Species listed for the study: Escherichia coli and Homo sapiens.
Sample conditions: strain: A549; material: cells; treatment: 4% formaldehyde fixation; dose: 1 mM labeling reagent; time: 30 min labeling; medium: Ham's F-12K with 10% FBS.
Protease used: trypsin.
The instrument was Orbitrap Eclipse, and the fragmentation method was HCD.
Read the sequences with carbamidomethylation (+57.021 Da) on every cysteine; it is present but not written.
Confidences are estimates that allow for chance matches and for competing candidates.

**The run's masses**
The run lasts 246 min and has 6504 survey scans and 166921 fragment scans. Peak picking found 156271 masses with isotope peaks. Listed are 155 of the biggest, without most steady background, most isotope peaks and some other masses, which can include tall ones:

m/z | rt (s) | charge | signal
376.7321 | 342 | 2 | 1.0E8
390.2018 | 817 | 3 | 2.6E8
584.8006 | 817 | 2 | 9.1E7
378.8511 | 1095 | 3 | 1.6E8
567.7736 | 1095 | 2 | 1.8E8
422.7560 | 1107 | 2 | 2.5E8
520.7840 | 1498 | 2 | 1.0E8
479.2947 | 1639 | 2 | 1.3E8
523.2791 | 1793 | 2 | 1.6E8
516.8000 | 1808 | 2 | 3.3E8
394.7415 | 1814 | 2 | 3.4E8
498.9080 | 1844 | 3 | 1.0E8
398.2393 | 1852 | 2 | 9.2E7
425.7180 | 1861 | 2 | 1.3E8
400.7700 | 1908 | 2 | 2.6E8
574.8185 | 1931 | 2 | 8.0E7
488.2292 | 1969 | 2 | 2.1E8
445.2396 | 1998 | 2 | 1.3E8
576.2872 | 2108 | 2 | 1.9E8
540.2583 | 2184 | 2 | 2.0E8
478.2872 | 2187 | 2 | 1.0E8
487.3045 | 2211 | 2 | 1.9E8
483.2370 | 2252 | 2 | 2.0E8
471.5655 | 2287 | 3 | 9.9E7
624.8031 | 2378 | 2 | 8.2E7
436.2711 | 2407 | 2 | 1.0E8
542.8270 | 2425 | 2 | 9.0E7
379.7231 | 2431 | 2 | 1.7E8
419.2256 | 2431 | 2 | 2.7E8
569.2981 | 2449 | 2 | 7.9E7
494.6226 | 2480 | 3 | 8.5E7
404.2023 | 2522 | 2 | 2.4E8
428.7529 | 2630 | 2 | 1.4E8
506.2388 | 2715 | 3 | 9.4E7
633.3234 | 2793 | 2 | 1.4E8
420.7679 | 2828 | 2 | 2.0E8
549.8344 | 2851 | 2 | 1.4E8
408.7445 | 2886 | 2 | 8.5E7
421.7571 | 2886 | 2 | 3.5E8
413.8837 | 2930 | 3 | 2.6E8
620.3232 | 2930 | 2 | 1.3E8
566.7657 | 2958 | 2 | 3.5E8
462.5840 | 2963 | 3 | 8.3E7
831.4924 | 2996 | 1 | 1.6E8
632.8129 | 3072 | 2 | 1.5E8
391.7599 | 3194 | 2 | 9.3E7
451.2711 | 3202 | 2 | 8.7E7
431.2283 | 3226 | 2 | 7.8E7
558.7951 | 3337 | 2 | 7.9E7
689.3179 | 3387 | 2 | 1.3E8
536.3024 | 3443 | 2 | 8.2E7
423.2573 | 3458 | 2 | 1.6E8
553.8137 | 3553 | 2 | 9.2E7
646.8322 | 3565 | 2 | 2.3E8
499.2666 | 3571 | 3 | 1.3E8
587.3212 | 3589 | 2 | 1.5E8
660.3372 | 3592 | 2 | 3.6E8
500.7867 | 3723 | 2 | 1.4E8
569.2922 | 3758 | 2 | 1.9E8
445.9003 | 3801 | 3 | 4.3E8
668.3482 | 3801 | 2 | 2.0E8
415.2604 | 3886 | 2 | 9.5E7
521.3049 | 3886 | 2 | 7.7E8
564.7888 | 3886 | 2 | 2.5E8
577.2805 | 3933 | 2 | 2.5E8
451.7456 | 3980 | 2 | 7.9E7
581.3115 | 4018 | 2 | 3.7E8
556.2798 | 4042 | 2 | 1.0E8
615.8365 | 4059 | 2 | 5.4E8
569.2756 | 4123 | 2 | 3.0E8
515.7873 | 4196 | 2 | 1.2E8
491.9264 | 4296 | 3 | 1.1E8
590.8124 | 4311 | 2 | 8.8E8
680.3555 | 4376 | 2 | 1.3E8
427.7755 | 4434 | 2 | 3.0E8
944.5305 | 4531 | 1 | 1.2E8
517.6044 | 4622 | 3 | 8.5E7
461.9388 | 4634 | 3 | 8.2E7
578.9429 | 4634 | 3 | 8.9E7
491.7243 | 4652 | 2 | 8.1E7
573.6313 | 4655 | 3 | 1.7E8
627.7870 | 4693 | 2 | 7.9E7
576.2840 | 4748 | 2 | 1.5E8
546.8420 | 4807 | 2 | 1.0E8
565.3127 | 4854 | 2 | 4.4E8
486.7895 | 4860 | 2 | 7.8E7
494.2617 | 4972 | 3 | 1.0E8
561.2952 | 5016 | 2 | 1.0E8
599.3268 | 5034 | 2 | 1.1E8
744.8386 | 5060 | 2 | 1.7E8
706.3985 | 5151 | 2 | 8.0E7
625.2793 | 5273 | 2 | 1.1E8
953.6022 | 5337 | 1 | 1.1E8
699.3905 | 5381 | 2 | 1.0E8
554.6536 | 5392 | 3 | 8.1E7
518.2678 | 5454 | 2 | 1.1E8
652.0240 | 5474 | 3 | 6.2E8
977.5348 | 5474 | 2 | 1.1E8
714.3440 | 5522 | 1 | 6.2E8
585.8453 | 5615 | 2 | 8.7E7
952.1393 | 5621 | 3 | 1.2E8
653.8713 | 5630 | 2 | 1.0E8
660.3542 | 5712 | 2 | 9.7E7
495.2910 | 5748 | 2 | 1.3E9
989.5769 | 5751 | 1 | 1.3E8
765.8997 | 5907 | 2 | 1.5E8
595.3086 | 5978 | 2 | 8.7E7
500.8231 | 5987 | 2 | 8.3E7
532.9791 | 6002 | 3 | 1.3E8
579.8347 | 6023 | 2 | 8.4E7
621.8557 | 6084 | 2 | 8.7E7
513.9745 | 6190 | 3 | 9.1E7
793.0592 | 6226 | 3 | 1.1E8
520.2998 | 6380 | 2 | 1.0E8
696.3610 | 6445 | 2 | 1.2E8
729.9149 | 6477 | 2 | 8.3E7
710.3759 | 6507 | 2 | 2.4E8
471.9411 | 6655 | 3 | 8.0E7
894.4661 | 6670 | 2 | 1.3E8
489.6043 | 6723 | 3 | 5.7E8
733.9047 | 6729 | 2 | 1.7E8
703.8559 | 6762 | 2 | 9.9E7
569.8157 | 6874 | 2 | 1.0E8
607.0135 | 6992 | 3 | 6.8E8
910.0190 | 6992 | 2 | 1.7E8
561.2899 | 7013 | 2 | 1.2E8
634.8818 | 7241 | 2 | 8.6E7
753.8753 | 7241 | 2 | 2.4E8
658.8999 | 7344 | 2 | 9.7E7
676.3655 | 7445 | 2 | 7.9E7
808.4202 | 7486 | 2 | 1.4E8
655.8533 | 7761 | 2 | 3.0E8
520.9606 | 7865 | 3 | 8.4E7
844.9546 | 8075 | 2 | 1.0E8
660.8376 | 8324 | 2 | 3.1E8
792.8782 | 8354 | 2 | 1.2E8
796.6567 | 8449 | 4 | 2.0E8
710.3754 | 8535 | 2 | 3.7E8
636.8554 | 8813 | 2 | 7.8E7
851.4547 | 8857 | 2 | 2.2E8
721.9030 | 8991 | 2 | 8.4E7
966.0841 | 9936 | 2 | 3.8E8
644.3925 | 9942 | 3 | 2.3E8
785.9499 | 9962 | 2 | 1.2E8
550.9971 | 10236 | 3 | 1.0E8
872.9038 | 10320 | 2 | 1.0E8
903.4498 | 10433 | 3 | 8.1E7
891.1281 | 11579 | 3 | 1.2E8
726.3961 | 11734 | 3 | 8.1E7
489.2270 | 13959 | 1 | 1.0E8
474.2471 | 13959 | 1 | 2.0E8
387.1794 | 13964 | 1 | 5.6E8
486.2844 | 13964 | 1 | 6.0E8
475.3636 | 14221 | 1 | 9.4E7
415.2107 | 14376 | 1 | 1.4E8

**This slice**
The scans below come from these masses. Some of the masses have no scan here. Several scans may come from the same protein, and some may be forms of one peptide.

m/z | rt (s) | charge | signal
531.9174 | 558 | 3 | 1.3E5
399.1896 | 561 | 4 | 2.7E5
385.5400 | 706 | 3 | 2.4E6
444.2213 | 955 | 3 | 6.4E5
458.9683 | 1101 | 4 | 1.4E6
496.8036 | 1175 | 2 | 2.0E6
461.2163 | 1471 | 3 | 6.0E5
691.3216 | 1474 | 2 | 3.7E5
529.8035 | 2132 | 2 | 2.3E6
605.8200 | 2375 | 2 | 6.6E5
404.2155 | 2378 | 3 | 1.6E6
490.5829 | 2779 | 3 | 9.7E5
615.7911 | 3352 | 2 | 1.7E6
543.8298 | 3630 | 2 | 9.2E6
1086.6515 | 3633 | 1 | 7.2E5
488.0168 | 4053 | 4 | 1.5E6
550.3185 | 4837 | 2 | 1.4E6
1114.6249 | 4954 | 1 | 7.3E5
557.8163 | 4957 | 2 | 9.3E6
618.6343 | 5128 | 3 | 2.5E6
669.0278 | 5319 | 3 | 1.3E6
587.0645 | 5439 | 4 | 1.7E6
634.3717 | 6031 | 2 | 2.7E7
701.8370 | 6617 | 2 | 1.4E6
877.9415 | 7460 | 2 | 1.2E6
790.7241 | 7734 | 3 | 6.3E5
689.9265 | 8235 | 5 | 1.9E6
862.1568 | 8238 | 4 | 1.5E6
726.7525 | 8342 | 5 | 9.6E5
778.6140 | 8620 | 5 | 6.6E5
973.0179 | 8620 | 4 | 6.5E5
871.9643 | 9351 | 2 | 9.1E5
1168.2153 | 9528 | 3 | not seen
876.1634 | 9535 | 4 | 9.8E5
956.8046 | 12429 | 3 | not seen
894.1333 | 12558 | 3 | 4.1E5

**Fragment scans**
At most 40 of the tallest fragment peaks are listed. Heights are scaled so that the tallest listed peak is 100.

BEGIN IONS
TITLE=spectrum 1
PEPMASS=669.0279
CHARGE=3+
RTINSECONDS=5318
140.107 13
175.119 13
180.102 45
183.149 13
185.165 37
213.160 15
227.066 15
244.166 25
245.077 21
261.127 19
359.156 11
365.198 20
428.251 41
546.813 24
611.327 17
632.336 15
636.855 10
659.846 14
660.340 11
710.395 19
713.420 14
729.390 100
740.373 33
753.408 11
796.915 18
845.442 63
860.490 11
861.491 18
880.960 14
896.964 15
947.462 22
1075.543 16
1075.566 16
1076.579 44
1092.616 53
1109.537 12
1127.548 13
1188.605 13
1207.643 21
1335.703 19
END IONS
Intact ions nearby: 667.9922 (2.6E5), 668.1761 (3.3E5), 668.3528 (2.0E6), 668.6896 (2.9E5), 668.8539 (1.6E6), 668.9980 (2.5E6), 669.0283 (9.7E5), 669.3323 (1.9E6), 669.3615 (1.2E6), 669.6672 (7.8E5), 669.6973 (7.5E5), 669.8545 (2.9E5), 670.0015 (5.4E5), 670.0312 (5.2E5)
Candidate peptides:
1. VLGTEAVQDPTK[Propionyl]VEAHVR [0.40]
From: U4/U6 small nuclear ribonucleoprotein Prp3 (PRPF3, O43395), if the peptide is right
Fragment annotation:
175.119: y1
611.327: y5
710.395: y6
1092.616: y9
546.813: y9^2+
1207.643: y10
1335.703: y11
753.408: y13^2+
896.964: y16^2+
213.160: b2
659.846: y11-NH3^2+
185.165: a2
359.156: int GTEA

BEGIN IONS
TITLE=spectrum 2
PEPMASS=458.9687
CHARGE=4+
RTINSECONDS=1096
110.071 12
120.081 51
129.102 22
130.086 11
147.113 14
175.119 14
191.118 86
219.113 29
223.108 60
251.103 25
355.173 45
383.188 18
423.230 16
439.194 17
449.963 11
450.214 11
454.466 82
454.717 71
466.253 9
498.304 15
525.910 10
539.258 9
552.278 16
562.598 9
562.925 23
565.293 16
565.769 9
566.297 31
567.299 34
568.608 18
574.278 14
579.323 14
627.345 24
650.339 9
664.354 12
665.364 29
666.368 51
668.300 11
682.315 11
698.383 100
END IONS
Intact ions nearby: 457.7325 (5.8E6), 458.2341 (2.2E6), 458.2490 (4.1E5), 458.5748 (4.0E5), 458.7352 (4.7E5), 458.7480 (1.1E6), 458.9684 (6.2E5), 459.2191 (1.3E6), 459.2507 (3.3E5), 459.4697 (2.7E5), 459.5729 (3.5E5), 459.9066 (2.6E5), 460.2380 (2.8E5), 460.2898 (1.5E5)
Candidate peptides:
1. ESRPSEEREWDREK [0.90]
From: Eukaryotic translation initiation factor 3 subunit A (EIF3A, Q14152)
Fragment annotation:
147.113: y1
574.278: y8^2+
383.188: y8^3+
682.315: y10^2+
568.608: y13^3+
562.925: b13^3+
129.102: y1-H2O
130.086: y1-NH3
565.769: y8-NH3^2+
355.173: b3-H2O
539.258: b5-H2O
668.300: b6-H2O
454.466: p-H2O^4+
454.717: p-NH3^4+

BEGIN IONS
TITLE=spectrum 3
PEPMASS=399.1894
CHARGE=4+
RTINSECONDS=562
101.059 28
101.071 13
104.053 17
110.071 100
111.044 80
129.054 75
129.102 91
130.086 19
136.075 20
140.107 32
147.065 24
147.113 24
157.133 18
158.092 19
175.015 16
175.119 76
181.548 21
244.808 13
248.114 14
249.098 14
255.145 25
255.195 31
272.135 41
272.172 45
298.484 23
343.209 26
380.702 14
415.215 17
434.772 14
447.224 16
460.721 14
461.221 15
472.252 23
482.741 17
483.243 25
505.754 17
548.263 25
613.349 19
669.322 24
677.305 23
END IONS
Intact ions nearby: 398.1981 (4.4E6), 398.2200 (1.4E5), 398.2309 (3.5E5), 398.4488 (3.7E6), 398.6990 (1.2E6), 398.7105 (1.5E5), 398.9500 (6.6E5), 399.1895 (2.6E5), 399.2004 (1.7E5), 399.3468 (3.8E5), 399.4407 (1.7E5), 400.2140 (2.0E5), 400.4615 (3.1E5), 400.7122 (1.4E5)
Candidate peptides:
1. MAQHQK[Propionyl]HENQMR [0.35]
From: Isoform 2 of STE20-like serine/threonine-protein kinase (SLK, Q9H2G2-2) (or a close relative), if the peptide is right
Fragment annotation:
175.119: y1
548.263: y4
677.305: y5
158.092: y1-NH3
101.071: imm(Q)
104.053: imm(M)
110.071: imm(H)

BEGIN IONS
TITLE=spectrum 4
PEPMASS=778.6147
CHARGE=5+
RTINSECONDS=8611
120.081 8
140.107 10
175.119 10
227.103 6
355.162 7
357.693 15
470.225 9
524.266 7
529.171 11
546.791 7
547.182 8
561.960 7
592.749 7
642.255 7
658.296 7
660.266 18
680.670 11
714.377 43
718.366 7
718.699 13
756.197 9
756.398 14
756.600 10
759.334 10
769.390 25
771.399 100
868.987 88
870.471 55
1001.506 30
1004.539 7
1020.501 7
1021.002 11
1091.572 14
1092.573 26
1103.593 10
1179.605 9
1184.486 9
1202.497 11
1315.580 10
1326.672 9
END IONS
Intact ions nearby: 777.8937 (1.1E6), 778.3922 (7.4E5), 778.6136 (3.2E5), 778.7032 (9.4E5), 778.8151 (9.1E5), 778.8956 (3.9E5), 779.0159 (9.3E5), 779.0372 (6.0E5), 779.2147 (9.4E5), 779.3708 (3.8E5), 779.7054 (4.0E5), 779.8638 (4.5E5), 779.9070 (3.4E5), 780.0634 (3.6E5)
Candidate peptides: no reliable match

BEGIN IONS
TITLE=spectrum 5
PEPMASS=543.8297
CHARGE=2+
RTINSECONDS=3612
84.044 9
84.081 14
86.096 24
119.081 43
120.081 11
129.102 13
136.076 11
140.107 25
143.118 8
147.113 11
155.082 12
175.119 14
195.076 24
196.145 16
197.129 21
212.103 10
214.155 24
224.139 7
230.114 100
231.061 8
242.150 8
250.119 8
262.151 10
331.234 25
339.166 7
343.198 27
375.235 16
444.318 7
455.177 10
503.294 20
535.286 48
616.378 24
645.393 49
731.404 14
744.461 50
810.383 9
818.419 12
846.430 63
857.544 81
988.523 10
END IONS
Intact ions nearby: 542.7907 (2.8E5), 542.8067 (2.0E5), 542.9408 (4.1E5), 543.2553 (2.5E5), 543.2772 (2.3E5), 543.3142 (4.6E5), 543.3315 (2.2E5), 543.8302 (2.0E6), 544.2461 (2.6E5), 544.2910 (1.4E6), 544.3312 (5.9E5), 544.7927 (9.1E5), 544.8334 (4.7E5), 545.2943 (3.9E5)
Candidate peptides:
1. TQLVSNLK[Propionyl]K [0.90]
From: Aspartate aminotransferase, mitochondrial (GOT2, P00505)
Fragment annotation:
147.113: y1
331.234: y2
444.318: y3
645.393: y5
744.461: y6
857.544: y7
230.114: b2
343.198: b3
129.102: y1-H2O
212.103: b2-H2O
214.155: int QL-CO
242.150: int QL
84.044: imm(Q-NH3)
84.081: imm(K-NH3)
86.096: imm(L/I)

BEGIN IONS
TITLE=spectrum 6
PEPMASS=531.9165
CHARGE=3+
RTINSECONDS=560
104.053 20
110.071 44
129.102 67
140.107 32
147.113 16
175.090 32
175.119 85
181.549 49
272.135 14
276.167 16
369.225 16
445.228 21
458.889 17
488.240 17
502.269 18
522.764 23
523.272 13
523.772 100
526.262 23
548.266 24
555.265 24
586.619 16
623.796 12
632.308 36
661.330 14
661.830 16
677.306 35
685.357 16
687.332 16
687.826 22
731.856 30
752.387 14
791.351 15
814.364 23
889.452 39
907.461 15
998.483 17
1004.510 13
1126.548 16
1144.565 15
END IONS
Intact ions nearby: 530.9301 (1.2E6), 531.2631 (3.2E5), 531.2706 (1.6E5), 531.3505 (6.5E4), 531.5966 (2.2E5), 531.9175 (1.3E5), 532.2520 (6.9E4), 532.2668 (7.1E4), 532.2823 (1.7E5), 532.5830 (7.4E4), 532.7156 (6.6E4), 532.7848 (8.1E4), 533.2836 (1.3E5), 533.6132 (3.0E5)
Candidate peptides:
1. MAQHQK[Propionyl]HENQMR [0.90]
From: Isoform 2 of STE20-like serine/threonine-protein kinase (SLK, Q9H2G2-2) (or a close relative)
Fragment annotation:
175.119: y1
548.266: y4
677.306: y5
814.364: y6
998.483: y7
1126.548: y8
632.308: y9^2+
731.856: y11^2+
488.240: y11^3+
555.265: y8-NH3^2+
623.796: y9-NH3^2+
687.332: y10-H2O^2+
687.826: y10-NH3^2+
175.090: a2
104.053: imm(M)
110.071: imm(H)

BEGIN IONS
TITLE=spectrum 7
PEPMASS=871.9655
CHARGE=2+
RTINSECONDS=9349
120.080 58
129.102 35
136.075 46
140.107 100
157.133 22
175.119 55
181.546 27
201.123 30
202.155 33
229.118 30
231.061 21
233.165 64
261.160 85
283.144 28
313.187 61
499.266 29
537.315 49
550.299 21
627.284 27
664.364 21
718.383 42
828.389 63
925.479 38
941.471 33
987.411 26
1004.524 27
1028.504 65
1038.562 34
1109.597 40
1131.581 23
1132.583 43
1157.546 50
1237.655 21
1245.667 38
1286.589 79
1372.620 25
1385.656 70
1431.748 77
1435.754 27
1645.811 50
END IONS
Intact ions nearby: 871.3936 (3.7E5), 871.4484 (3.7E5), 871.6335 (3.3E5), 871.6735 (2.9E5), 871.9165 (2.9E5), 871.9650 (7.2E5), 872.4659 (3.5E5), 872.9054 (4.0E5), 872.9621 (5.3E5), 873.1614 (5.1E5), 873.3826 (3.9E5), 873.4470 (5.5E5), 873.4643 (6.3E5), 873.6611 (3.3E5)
Candidate peptides:
1. K[Propionyl]QWLQEVK[Propionyl]VMADR [0.40]
From: Aspartate aminotransferase, mitochondrial (GOT2, P00505), if the peptide is right
Fragment annotation:
175.119: y1
1131.581: y9
313.187: b2
499.266: b3
1435.754: b11-H2O
718.383: b11-H2O^2+
157.133: a1

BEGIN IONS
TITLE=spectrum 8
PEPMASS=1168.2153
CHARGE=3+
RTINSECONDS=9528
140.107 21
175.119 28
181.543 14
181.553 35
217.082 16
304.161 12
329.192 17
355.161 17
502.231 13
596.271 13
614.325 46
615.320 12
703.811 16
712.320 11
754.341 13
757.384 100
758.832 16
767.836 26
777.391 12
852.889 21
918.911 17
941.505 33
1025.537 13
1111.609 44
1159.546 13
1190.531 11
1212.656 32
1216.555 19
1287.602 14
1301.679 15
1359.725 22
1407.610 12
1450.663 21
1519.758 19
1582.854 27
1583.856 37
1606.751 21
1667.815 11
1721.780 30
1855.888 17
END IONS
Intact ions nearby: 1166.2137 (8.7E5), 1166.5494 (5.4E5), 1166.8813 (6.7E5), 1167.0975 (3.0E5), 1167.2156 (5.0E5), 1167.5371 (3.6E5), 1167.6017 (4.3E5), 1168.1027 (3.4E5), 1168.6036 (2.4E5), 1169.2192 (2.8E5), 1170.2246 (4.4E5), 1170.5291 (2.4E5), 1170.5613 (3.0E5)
Candidate peptides:
1. EGSTHNWQHITDQIGMFCFTGLK[Propionyl]PEQVER selected as M+1 [0.40]
From: Aspartate aminotransferase, mitochondrial (GOT2, P00505), if the peptide is right
Fragment annotation:
175.119: y1
304.161: y2
757.384: y6
941.505: y7
1111.609: y9
1212.656: y10
1359.725: y11
1519.758: y12
1190.531: b10
703.811: b12^2+
767.836: b13^2+
852.889: b15^2+
758.832: b13-H2O^2+
217.082: int TD
355.161: int PEQ

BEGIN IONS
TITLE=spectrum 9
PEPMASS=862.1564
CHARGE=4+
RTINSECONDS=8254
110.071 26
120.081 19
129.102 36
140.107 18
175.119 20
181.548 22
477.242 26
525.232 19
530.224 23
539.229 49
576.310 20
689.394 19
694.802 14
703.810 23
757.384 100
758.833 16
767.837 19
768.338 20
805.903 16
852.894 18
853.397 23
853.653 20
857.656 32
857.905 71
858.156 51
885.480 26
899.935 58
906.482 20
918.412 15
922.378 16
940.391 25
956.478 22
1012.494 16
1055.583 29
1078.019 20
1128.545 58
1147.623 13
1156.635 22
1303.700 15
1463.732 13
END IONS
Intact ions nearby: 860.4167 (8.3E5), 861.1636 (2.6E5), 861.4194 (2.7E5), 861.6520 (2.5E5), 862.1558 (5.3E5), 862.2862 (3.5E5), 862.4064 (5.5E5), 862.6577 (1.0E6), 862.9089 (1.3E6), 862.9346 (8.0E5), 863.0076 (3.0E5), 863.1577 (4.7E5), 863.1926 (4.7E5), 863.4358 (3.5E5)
Candidate peptides:
1. EGSTHNWQHITDQIGMFCFTGLKPEQVER [0.99]
From: Aspartate aminotransferase, mitochondrial (GOT2, P00505)
Fragment annotation:
175.119: y1
757.384: y6
885.480: y7
1055.583: y9
1156.635: y10
1303.700: y11
1463.732: y12
805.903: y13^2+
899.935: y15^2+
956.478: y16^2+
1078.019: y18^2+
1128.545: y19^2+
940.391: b8
539.229: b9^2+
703.810: b12^2+
767.837: b13^2+
852.894: b15^2+
918.412: b16^2+
922.378: b8-H2O
530.224: b9-H2O^2+
694.802: b12-H2O^2+
758.833: b13-H2O^2+
857.656: p-H2O^4+
857.905: p-NH3^4+
110.071: imm(H)
120.081: imm(F)
768.338: b13^2+ isotope
853.397: b15^2+ isotope
858.156: p-NH3^4+ isotope

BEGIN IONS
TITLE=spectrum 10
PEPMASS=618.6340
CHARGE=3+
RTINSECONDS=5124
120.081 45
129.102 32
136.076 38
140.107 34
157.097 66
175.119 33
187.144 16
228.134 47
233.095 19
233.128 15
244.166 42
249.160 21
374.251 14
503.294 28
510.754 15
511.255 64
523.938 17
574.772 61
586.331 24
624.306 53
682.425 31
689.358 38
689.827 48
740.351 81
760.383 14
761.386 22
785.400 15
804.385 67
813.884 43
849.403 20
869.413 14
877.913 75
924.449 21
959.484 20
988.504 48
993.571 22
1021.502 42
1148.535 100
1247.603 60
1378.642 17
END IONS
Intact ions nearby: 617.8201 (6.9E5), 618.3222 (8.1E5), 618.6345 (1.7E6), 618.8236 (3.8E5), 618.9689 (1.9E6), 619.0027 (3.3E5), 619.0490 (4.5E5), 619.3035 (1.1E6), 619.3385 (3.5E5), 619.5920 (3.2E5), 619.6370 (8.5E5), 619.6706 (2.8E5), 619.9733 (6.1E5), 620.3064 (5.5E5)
Candidate peptides:
1. VGAFTMVCK[Propionyl]DADEAKR [0.90]
From: Aspartate aminotransferase, mitochondrial (GOT2, P00505)
Fragment annotation:
175.119: y1
374.251: y3
503.294: y4
689.358: y6
804.385: y7
988.504: y8
1148.535: y9
574.772: y9^2+
1247.603: y10
624.306: y10^2+
1378.642: y11
689.827: y11^2+
740.351: y12^2+
813.884: y13^2+
849.403: y14^2+
877.913: y15^2+
157.097: b2
228.134: b3
129.102: a2
233.095: int TM
120.081: imm(F)

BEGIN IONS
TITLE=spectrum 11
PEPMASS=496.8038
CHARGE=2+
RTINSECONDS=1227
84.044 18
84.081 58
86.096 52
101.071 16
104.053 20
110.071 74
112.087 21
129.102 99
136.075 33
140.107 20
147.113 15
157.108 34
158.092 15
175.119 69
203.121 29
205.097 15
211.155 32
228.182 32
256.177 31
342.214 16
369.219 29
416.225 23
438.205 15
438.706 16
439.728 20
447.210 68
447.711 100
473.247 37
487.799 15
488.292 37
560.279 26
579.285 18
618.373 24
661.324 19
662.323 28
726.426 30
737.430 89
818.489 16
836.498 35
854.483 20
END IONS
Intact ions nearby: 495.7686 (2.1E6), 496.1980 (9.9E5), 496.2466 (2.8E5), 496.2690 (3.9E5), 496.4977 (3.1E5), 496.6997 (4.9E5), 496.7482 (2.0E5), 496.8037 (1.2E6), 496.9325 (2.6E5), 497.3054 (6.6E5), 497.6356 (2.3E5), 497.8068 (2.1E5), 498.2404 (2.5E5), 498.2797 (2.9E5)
Candidate peptides:
1. RVPPPALSR [0.99]
From: Eukaryotic translation initiation factor 3 subunit A (EIF3A, Q14152)
Fragment annotation:
175.119: y1
737.430: y7
369.219: y7^2+
836.498: y8
256.177: b2
618.373: b6
818.489: b8
157.108: y1-H2O
158.092: y1-NH3
228.182: a2
487.799: p-H2O^2+
488.292: p-NH3^2+
86.096: imm(L/I)
112.087: imm(R-NH3)

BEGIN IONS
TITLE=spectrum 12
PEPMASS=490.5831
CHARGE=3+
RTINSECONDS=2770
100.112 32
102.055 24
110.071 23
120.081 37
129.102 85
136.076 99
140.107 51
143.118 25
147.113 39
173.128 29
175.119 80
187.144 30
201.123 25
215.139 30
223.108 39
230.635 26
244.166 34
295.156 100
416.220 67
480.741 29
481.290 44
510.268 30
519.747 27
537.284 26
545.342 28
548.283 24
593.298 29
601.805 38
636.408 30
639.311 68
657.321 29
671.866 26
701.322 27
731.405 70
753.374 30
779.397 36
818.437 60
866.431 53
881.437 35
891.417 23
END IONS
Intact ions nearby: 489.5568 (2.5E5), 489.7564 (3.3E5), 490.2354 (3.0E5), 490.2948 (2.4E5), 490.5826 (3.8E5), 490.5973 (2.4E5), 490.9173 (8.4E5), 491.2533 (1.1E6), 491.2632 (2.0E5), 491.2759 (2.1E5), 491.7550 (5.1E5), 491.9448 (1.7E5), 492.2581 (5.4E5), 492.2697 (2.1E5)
Candidate peptides:
1. [Gln->pyro-Glu]-QRELEIEERER [0.99]
From: Eukaryotic translation initiation factor 3 subunit A (EIF3A, Q14152)
Fragment annotation:
175.119: y1
230.635: y3^2+
295.156: y4^2+
416.220: y6^2+
480.741: y7^2+
537.284: y8^2+
601.805: y9^2+
510.268: b4
639.311: b5
881.437: b7
701.322: y5-NH3
102.055: imm(E)

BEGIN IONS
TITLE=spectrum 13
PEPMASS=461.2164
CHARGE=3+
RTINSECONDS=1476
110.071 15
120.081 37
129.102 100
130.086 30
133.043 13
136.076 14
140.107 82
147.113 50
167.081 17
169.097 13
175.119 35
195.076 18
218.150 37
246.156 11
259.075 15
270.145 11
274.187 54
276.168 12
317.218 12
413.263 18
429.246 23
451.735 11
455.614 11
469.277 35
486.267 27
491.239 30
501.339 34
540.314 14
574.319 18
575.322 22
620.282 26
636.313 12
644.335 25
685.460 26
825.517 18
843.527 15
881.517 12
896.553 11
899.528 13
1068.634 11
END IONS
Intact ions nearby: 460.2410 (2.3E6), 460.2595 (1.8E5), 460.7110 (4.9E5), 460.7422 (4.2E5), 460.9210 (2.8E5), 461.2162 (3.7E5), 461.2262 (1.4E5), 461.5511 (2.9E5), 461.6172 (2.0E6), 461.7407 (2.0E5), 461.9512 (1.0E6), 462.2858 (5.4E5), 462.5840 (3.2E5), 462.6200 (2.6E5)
Candidate peptides:
1. FKQCPTENMAR [0.99]
From: U4/U6 small nuclear ribonucleoprotein Prp3 (PRPF3, O43395)
Fragment annotation:
175.119: y1
246.156: y2
491.239: y4
620.282: y5
276.168: b2
120.081: imm(F)
133.043: imm(C(cam))

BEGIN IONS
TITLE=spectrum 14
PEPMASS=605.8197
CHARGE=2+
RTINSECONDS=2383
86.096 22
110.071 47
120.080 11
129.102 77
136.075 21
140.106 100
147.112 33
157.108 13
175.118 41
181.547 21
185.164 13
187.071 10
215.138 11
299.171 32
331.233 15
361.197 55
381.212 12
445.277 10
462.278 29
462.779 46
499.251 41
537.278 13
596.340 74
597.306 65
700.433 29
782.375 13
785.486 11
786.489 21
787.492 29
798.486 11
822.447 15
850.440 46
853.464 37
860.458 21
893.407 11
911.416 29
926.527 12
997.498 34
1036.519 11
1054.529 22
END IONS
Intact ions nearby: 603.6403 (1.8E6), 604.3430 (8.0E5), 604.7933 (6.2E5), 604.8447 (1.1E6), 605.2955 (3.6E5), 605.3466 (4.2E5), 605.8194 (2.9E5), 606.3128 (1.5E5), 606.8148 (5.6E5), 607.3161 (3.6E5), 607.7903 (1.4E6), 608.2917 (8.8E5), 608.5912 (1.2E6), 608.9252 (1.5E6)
Candidate peptides:
1. RGPPEK[Propionyl]EWR [0.85]
From: Eukaryotic translation initiation factor 3 subunit A (EIF3A, Q14152)
Fragment annotation:
175.118: y1
361.197: y2
1054.529: y8
537.278: b5
850.440: b7
1036.519: b8
157.108: y1-H2O
822.447: a7
597.306: p-NH3^2+

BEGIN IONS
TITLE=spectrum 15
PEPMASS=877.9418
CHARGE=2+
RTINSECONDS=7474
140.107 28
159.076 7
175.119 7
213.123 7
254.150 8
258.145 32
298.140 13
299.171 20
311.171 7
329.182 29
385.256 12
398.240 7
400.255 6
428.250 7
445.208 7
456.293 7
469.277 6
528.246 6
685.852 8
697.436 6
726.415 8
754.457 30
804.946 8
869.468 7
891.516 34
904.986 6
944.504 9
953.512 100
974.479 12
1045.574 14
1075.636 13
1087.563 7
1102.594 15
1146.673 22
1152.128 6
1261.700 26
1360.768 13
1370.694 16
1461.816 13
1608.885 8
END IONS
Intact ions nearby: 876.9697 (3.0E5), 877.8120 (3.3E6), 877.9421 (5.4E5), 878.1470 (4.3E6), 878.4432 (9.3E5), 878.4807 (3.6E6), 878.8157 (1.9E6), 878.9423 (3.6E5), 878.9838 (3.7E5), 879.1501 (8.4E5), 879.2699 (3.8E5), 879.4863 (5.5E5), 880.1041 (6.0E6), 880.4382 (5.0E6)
Candidate peptides:
1. VGPMPWLGPQTDESIK [0.90]
From: Ferrochelatase, mitochondrial (FECH, P22830)
Fragment annotation:
974.479: y9
1087.563: y10
1370.694: y12
685.852: y12^2+
254.150: b3

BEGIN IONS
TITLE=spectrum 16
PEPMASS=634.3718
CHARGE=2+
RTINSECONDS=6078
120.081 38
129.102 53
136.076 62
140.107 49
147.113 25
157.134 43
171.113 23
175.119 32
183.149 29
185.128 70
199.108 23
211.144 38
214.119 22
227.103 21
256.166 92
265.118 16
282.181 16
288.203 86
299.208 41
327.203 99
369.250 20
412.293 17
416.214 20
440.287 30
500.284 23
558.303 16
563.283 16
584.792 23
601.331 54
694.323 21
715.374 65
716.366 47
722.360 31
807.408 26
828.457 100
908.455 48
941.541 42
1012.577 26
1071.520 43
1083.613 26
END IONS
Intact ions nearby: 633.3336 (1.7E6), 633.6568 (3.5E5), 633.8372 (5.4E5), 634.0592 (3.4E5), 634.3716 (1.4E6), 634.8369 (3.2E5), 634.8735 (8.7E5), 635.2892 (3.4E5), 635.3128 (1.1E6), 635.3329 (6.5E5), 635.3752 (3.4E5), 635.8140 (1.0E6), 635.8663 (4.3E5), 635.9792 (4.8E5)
Candidate peptides:
1. IAAAILNTPDLR [0.99]
From: Aspartate aminotransferase, mitochondrial (GOT2, P00505)
Fragment annotation:
175.119: y1
288.203: y2
500.284: y4
601.331: y5
715.374: y6
828.457: y7
941.541: y8
1012.577: y9
1083.613: y10
185.128: b2
256.166: b3
327.203: b4
440.287: b5
157.134: a2
299.208: a4
412.293: a5
214.119: int AAA
369.250: int AAIL
Probable co-eluting peptide: TPYTIMFGPDK/2 at m/z 635.31, with y1 147.113, b2 199.108, y4 416.214, y5 563.283, y6 694.323, y7 807.408, y8 908.455, y9 1071.520

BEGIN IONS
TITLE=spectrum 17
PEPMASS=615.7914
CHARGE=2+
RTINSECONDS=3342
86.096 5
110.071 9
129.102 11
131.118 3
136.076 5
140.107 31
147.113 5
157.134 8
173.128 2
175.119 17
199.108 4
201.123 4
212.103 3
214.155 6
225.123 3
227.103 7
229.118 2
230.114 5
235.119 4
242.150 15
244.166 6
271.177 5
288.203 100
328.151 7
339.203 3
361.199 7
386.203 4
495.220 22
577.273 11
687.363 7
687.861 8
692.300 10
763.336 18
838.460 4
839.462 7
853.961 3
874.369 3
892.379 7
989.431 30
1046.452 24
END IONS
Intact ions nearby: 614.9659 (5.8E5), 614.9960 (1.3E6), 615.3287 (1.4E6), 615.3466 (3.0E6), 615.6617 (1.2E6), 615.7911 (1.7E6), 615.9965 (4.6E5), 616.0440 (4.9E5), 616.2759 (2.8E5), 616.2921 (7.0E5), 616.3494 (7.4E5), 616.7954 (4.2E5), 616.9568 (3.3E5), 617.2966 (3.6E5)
Candidate peptides:
1. K[Propionyl]GPEADSEWR [0.85]
2. [Propionyl]-KGPEADSEWR [0.05]
The doubt is over which residue is modified.
From: Eukaryotic translation initiation factor 3 subunit A (EIF3A, Q14152)
Fragment annotation (best match):
175.119: y1
361.199: y2
577.273: y4
692.300: y5
763.336: y6
892.379: y7
989.431: y8
495.220: y8^2+
1046.452: y9
242.150: b2
339.203: b3
874.369: y7-H2O
225.123: b2-NH3
157.134: a1
214.155: a2
199.108: int PE-CO
227.103: int PE

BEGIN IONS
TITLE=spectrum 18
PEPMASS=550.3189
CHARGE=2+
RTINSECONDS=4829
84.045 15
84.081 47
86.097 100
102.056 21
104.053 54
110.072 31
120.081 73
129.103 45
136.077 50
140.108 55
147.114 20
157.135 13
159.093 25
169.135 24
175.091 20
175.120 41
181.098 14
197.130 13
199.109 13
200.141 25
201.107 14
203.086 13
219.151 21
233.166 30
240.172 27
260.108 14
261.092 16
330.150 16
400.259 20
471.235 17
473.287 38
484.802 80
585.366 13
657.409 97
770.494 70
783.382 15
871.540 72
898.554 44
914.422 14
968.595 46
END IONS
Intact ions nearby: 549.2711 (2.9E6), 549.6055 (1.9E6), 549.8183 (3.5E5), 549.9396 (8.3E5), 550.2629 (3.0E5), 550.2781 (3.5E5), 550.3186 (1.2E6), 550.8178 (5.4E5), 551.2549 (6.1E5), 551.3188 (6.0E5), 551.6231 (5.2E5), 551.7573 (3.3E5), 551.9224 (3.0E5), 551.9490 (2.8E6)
Candidate peptides:
1. MPTLK[Propionyl]ANIR [0.90]
From: U4/U6 small nuclear ribonucleoprotein Prp3 (PRPF3, O43395)
Fragment annotation:
175.120: y1
473.287: y4
657.409: y5
770.494: y6
871.540: y7
968.595: y8
484.802: y8^2+
330.150: b3
201.107: a2
181.098: int PT-H2O
199.109: int PT
86.097: imm(L/I)
104.053: imm(M)

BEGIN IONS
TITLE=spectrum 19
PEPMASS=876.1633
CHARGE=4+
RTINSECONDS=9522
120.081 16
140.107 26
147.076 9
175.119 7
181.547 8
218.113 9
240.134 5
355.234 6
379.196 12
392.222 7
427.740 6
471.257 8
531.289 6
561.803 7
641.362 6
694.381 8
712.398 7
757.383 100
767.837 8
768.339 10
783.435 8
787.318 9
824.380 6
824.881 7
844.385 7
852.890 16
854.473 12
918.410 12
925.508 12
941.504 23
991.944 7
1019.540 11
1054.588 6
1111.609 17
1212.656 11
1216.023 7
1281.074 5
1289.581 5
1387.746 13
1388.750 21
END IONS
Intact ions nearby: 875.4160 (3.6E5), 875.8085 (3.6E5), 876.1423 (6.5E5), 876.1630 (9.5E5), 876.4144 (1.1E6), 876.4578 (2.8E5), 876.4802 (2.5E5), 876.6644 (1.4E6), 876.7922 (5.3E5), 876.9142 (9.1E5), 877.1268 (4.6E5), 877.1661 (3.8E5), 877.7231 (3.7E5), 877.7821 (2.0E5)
Candidate peptides:
1. EGSTHNWQHITDQIGMFCFTGLK[Propionyl]PEQVER [0.40]
From: Aspartate aminotransferase, mitochondrial (GOT2, P00505), if the peptide is right
Fragment annotation:
175.119: y1
531.289: y4
757.383: y6
379.196: y6^2+
941.504: y7
471.257: y7^2+
1054.588: y8
1111.609: y9
1212.656: y10
767.837: b13^2+
824.380: b14^2+
852.890: b15^2+
918.410: b16^2+
991.944: b17^2+
1281.074: b22^2+
844.385: b15-NH3^2+
1216.023: b21-NH3^2+
355.234: int GLK[Propionyl]
120.081: imm(F)
768.339: b13^2+ isotope
824.881: b14^2+ isotope

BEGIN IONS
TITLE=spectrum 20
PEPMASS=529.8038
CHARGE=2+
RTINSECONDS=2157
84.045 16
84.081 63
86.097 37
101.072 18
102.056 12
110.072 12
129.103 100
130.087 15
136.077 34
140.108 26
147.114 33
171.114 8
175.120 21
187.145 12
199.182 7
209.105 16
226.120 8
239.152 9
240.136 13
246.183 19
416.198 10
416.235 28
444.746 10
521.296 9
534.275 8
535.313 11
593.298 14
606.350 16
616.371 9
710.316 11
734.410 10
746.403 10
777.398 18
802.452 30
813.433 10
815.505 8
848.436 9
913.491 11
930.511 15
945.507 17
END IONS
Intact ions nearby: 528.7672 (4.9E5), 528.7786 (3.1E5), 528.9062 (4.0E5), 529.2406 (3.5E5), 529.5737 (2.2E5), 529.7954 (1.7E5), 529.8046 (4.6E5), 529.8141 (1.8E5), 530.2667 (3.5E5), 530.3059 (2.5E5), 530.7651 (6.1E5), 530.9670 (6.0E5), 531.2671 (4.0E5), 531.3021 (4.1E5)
Candidate peptides:
1. KQWLQEVK [0.99]
From: Aspartate aminotransferase, mitochondrial (GOT2, P00505)
Fragment annotation:
147.114: y1
246.183: y2
616.371: y5
802.452: y6
930.511: y7
813.433: b6
129.103: y1-H2O
130.087: y1-NH3
913.491: y7-NH3
239.152: b2-H2O
240.136: b2-NH3
521.296: p-NH3^2+
84.045: imm(E-H2O)
84.081: imm(K-NH3)
86.097: imm(L/I)
101.072: imm(Q)
102.056: imm(E)

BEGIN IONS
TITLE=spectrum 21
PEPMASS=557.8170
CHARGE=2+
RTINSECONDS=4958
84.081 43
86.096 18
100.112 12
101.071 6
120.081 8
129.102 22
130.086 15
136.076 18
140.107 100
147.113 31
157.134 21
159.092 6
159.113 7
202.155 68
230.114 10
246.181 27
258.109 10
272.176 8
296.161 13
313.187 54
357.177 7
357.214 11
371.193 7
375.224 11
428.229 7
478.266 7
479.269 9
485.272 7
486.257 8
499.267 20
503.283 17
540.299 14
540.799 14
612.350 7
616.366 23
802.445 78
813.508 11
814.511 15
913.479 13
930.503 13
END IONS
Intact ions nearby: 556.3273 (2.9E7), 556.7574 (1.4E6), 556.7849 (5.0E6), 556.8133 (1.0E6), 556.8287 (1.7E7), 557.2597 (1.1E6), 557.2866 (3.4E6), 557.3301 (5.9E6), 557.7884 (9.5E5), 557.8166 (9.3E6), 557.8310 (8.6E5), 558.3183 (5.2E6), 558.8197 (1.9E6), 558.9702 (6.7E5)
Compared with scan 20, the neutral mass is about 56.03 Da heavier. Recurring here: scan 20's y1, y2, y5, y6 and y7.
Candidate peptides:
1. K[Propionyl]QWLQEVK [0.90]
From: Aspartate aminotransferase, mitochondrial (GOT2, P00505)
Fragment annotation:
147.113: y1
246.181: y2
375.224: y3
503.283: y4
616.366: y5
802.445: y6
930.503: y7
313.187: b2
499.267: b3
612.350: b4
129.102: y1-H2O
130.086: y1-NH3
357.214: y3-H2O
485.272: y4-H2O
486.257: y4-NH3
913.479: y7-NH3
296.161: b2-NH3
157.134: a1
230.114: int QE-CO
258.109: int QE
357.177: int QEV
371.193: int LQE
428.229: int QWL
84.081: imm(K-NH3)
86.096: imm(L/I)
101.071: imm(Q)
159.092: imm(W)

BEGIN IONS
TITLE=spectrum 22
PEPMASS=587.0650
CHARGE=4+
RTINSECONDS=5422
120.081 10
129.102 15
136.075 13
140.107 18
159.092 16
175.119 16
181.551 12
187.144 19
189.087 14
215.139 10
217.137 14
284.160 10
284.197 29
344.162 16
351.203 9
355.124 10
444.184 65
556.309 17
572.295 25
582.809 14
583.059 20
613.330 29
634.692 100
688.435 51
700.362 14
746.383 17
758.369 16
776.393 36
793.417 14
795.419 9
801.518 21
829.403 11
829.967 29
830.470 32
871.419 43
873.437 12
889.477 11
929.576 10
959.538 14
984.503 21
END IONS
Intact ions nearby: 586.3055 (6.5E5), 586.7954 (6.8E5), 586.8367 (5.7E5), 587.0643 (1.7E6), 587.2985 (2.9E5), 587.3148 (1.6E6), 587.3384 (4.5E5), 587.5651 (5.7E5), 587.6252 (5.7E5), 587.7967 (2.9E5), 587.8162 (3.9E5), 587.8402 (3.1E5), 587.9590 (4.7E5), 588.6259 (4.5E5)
Candidate peptides:
1. RGDDSRPGPWRPLVK[Propionyl]PGGWR [0.40]
From: Eukaryotic translation initiation factor 3 subunit A (EIF3A, Q14152), if the peptide is right
Fragment annotation:
175.119: y1
572.295: y5
829.967: y14^2+
634.692: y16^3+
444.184: b4
344.162: b6^2+
795.419: b14^2+
582.809: p-NH3^4+
159.092: imm(W)
583.059: p-NH3^4+ isotope
830.470: y14^2+ isotope

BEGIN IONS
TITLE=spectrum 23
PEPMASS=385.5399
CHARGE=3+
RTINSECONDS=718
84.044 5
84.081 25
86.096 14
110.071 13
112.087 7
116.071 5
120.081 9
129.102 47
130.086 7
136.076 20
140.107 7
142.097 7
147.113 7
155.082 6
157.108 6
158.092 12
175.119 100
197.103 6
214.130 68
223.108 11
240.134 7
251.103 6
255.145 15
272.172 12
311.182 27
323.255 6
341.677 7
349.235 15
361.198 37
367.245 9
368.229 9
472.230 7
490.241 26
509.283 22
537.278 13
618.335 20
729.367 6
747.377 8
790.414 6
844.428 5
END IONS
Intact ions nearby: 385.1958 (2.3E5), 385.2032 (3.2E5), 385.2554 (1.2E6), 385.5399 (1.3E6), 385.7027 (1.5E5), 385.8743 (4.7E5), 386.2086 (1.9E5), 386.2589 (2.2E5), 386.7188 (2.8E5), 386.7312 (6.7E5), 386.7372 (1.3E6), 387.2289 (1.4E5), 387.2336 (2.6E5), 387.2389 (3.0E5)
Compared with scan 14, the neutral mass is about 56.03 Da lighter. Recurring here: that scan's b5, y1 and y2.
Candidate peptides:
1. RGPPEKEWR [0.99]
From: Eukaryotic translation initiation factor 3 subunit A (EIF3A, Q14152)
Fragment annotation:
175.119: y1
361.198: y2
490.241: y3
618.335: y4
747.377: y5
844.428: y6
214.130: b2
311.182: b3
537.278: b5
157.108: y1-H2O
158.092: y1-NH3
472.230: y3-H2O
729.367: y5-H2O
197.103: b2-NH3
509.283: a5
155.082: int GP
84.044: imm(E-H2O)
84.081: imm(K-NH3)
112.087: imm(R-NH3)

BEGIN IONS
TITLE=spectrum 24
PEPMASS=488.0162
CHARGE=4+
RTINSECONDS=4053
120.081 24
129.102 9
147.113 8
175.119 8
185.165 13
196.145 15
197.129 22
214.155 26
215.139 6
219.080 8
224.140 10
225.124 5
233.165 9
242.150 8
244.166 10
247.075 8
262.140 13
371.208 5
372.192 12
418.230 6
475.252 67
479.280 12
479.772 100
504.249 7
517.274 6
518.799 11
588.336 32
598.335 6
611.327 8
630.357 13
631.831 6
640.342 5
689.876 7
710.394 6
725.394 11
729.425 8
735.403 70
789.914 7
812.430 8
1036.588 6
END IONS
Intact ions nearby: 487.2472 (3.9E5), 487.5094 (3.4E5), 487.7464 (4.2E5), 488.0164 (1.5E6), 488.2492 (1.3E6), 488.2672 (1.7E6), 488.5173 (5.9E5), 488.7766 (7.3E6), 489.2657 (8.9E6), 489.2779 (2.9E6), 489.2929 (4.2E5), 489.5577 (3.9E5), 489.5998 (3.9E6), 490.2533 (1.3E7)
Candidate peptides:
1. VLGTEAVQDPTKVEAHVR [0.90]
From: U4/U6 small nuclear ribonucleoprotein Prp3 (PRPF3, O43395)
Fragment annotation:
175.119: y1
611.327: y5
710.394: y6
1036.588: y9
518.799: y9^2+
640.342: y11^2+
689.876: y12^2+
725.394: y13^2+
789.914: y14^2+
631.831: y11-NH3^2+
185.165: a2
Probable co-eluting peptide: QIFLGGVDK/2 at m/z 488.78, with y1 147.113, b2 242.150, y2 262.140, y4 418.230, y5 475.252, y6 588.336, y7 735.403

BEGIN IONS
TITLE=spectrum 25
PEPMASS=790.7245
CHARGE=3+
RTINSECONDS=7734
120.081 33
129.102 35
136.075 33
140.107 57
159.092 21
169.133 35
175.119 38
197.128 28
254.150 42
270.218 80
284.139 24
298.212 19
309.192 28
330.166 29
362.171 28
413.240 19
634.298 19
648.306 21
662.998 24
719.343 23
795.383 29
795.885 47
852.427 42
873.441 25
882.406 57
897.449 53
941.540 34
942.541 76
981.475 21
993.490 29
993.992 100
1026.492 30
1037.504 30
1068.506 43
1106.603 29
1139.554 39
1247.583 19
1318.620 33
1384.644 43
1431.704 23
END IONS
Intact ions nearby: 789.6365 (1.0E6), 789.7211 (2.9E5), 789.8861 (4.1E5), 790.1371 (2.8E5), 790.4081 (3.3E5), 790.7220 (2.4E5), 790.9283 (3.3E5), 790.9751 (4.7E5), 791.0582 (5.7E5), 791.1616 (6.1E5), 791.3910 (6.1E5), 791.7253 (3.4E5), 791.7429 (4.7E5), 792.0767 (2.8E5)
Candidate peptides:
1. VGPMPWLGPQTDESIKGLCER [0.90]
From: Ferrochelatase, mitochondrial (FECH, P22830)
Fragment annotation:
175.119: y1
634.298: y5
795.383: y14^2+
993.490: y17^2+
254.150: b3
897.449: b17^2+
129.102: a2
159.092: imm(W)
795.885: y14^2+ isotope

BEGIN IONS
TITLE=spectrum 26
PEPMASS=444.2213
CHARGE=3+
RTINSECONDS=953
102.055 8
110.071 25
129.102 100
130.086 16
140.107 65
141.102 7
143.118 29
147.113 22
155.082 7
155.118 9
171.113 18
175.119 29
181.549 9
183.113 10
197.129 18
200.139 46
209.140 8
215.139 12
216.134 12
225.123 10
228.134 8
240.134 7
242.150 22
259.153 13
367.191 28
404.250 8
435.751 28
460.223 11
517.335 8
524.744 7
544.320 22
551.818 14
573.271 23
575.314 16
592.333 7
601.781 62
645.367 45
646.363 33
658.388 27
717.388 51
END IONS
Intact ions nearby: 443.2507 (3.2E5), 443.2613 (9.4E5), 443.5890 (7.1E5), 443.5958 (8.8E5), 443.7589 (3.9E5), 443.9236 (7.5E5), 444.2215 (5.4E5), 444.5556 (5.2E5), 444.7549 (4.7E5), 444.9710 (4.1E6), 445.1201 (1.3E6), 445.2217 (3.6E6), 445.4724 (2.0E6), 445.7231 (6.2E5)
Candidate peptides:
1. KGPEADSEWRR [0.99]
From: Eukaryotic translation initiation factor 3 subunit A (EIF3A, Q14152)
Fragment annotation:
175.119: y1
259.153: y3^2+
367.191: y5^2+
460.223: y7^2+
524.744: y8^2+
573.271: y9^2+
601.781: y10^2+
102.055: imm(E)

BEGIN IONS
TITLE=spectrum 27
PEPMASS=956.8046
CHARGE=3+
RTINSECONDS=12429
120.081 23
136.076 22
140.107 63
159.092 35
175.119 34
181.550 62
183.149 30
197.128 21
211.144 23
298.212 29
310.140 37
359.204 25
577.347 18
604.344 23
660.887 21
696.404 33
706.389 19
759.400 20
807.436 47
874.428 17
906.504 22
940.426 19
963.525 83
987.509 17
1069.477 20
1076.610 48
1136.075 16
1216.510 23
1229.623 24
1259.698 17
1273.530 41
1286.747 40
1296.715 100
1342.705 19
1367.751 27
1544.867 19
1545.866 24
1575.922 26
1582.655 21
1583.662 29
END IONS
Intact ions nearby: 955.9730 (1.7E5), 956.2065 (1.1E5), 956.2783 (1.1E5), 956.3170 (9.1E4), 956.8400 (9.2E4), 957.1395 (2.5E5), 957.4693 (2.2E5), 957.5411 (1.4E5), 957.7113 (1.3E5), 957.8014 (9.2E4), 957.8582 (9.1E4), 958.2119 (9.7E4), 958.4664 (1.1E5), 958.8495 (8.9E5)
Candidate peptides:
1. ASSWWTHVEMGPPDPILGVTEAFK[Propionyl]R selected as M+1 [0.40]
From: Aspartate aminotransferase, mitochondrial (GOT2, P00505), if the peptide is right
Fragment annotation:
175.119: y1
577.347: y4
706.389: y5
807.436: y6
906.504: y7
963.525: y8
1076.610: y9
1286.747: y11
310.140: int PPD
120.081: imm(F)
159.092: imm(W)

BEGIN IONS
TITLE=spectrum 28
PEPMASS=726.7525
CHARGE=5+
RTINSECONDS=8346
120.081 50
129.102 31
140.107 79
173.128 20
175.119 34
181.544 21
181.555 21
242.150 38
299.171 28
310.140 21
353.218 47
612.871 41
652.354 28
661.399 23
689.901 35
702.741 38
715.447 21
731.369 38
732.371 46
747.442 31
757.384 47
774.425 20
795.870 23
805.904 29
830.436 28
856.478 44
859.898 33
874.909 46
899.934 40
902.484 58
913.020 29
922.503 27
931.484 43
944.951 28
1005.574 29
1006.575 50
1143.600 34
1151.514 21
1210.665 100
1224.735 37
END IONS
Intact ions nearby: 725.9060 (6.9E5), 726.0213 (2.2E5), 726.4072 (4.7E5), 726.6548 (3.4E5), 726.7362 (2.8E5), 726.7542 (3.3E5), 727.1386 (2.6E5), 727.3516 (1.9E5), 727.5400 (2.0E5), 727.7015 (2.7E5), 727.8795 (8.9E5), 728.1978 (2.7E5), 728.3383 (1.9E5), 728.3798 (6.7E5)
Candidate peptides:
1. K[Propionyl]EGSTHNWQHITDQIGMFCFTGLKPEQVER [0.20]
2. [Propionyl]-KEGSTHNWQHITDQIGMFCFTGLKPEQVER [0.05]
The doubt is over which residue is modified.
From: Aspartate aminotransferase, mitochondrial (GOT2, P00505), if the peptide is right
Fragment annotation (best match):
175.119: y1
757.384: y6
652.354: y11^2+
732.371: y12^2+
805.904: y13^2+
899.934: y15^2+
795.870: b13^2+
859.898: b14^2+
944.951: b16^2+
299.171: int QIG
120.081: imm(F)

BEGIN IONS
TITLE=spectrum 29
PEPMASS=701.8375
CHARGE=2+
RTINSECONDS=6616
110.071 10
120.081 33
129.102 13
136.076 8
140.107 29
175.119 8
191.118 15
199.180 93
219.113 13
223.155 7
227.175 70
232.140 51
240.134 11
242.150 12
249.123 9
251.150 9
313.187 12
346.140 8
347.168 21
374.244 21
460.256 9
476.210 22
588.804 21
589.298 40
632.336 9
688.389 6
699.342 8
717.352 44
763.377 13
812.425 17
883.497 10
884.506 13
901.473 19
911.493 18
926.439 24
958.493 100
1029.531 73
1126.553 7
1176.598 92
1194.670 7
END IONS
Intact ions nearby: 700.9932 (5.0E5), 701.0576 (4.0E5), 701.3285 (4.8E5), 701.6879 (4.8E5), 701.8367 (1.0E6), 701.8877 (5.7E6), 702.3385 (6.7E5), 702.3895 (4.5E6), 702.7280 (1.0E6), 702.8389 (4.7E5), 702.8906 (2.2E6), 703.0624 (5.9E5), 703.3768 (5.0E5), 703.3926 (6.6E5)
Candidate peptides:
1. EFSIYMTK[Propionyl]DGR [0.90]
From: Aspartate aminotransferase, mitochondrial (GOT2, P00505)
Fragment annotation:
175.119: y1
232.140: y2
347.168: y3
632.336: y5
763.377: y6
926.439: y7
1126.553: y9
346.140: b3-H2O
249.123: a2
120.081: imm(F)
136.076: imm(Y)

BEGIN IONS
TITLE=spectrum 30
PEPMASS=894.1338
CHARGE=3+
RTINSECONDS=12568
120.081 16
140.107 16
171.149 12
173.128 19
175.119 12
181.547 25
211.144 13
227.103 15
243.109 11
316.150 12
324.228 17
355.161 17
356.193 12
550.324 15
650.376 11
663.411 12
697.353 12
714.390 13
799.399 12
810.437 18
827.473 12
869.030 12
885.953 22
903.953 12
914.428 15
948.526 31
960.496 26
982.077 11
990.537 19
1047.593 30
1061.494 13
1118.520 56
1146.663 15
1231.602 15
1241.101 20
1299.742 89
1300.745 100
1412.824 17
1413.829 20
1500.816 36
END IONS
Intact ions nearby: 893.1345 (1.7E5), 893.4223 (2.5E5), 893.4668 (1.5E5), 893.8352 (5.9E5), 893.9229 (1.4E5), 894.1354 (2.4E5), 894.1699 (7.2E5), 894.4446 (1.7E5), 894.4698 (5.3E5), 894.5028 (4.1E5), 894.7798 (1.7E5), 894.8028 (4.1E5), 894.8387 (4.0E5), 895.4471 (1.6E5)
Candidate peptides:
1. VVPTEK[Propionyl]GQLLAEQLGFDFFEASAK [0.40]
From: Ras-related protein Rab-3B (RAB3B, P20337), if the peptide is right
Fragment annotation:
799.399: y7
914.428: y8
1061.494: y9
1118.520: y10
1231.602: y11
171.149: a2
120.081: imm(F)

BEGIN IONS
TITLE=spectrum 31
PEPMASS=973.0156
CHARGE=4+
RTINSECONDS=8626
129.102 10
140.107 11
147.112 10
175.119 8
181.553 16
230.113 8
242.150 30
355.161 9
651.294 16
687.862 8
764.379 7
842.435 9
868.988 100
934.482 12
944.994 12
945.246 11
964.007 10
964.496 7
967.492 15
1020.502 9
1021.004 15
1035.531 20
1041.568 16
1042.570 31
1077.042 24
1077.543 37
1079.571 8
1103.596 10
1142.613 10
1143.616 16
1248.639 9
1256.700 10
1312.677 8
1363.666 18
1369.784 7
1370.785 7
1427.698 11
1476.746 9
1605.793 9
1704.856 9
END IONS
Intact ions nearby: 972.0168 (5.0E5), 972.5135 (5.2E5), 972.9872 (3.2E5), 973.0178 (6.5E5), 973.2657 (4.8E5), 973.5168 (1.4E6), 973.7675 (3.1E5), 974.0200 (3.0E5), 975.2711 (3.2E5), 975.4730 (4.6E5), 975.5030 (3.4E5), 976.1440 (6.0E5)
Candidate peptides:
1. IPEQSVLLLHACAHNPTGVDPRPEQWK[Propionyl]EIATVVK [0.25]
From: Aspartate aminotransferase, mitochondrial (GOT2, P00505), if the peptide is right
Fragment annotation:
147.112: y1
868.988: y14^2+
1103.596: y19^2+
842.435: b15^2+
1077.042: b20^2+
129.102: y1-H2O
355.161: int PEQ
1077.543: b20^2+ isotope

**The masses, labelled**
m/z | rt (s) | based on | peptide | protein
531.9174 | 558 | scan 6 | MAQHQK[Propionyl]HENQMR | SLK (or a close relative)
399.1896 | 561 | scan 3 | MAQHQK[Propionyl]HENQMR (only a guess) | SLK (or a close relative), if the peptide is right
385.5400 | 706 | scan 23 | RGPPEKEWR | EIF3A
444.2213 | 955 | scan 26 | KGPEADSEWRR | EIF3A
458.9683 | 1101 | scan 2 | ESRPSEEREWDREK | EIF3A
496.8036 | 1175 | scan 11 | RVPPPALSR | EIF3A
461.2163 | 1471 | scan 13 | FKQCPTENMAR | PRPF3
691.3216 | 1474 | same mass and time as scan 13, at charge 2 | FKQCPTENMAR | PRPF3
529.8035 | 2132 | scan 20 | KQWLQEVK | GOT2
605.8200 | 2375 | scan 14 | RGPPEK[Propionyl]EWR | EIF3A
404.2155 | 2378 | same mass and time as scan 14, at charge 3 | RGPPEK[Propionyl]EWR | EIF3A
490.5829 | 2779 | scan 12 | [Gln->pyro-Glu]-QRELEIEERER | EIF3A
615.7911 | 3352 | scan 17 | K[Propionyl]GPEADSEWR (site uncertain) | EIF3A
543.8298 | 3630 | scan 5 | TQLVSNLK[Propionyl]K | GOT2
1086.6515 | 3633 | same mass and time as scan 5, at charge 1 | TQLVSNLK[Propionyl]K | GOT2
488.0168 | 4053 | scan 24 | VLGTEAVQDPTKVEAHVR | PRPF3
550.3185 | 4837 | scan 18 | MPTLK[Propionyl]ANIR | PRPF3
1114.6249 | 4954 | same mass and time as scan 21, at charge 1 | K[Propionyl]QWLQEVK | GOT2
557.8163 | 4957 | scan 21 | K[Propionyl]QWLQEVK | GOT2
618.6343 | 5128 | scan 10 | VGAFTMVCK[Propionyl]DADEAKR | GOT2
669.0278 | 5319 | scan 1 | VLGTEAVQDPTK[Propionyl]VEAHVR (only a guess) | PRPF3, if the peptide is right
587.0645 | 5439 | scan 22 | RGDDSRPGPWRPLVK[Propionyl]PGGWR (only a guess) | EIF3A, if the peptide is right
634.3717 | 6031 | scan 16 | IAAAILNTPDLR | GOT2
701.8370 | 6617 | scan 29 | EFSIYMTK[Propionyl]DGR | GOT2
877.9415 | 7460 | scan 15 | VGPMPWLGPQTDESIK | FECH
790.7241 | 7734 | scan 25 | VGPMPWLGPQTDESIKGLCER | FECH
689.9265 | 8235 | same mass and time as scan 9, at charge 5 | EGSTHNWQHITDQIGMFCFTGLKPEQVER | GOT2
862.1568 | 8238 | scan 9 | EGSTHNWQHITDQIGMFCFTGLKPEQVER | GOT2
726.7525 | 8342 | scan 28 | K[Propionyl]EGSTHNWQHITDQIGMFCFTGLKPEQVER (only a guess) | GOT2, if the peptide is right
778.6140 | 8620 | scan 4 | no label | -
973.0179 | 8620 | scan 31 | IPEQSVLLLHACAHNPTGVDPRPEQWK[Propionyl]EIATVVK (only a guess) | GOT2, if the peptide is right
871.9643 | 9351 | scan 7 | K[Propionyl]QWLQEVK[Propionyl]VMADR (only a guess) | GOT2, if the peptide is right
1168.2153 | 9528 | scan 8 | EGSTHNWQHITDQIGMFCFTGLK[Propionyl]PEQVER selected as M+1 (only a guess) | GOT2, if the peptide is right
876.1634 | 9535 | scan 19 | EGSTHNWQHITDQIGMFCFTGLK[Propionyl]PEQVER (only a guess) | GOT2, if the peptide is right
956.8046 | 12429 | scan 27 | ASSWWTHVEMGPPDPILGVTEAFK[Propionyl]R selected as M+1 (only a guess) | GOT2, if the peptide is right
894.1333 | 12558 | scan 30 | VVPTEK[Propionyl]GQLLAEQLGFDFFEASAK (only a guess) | RAB3B, if the peptide is right

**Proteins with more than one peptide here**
- Scans 2, 11, 12, 14, 17, 23 and 26: 6 peptides of Eukaryotic translation initiation factor 3 subunit A (EIF3A, Q14152). These scans cover residues 860-870, 901-919, 1194-1207 and 1329-1337 of its 1382 residues. Scan 22 may belong here too.
- Scans 5, 9, 10, 16, 20, 21 and 29: 6 peptides of Aspartate aminotransferase, mitochondrial (GOT2, P00505). These scans cover residues 288-303, 326-345, 356-393 and 397-407 of its 430 residues. Scans 7, 8, 19, 27, 28 and 31 may belong here too.
- Scans 13, 18 and 24: 3 peptides of U4/U6 small nuclear ribonucleoprotein Prp3 (PRPF3, O43395). These scans cover residues 278-286, 484-501 and 648-658 of its 683 residues. Scan 1 may belong here too.
- Scans 15 and 25: 2 peptides of Ferrochelatase, mitochondrial (FECH, P22830). These scans cover residues 305-325 of its 423 residues.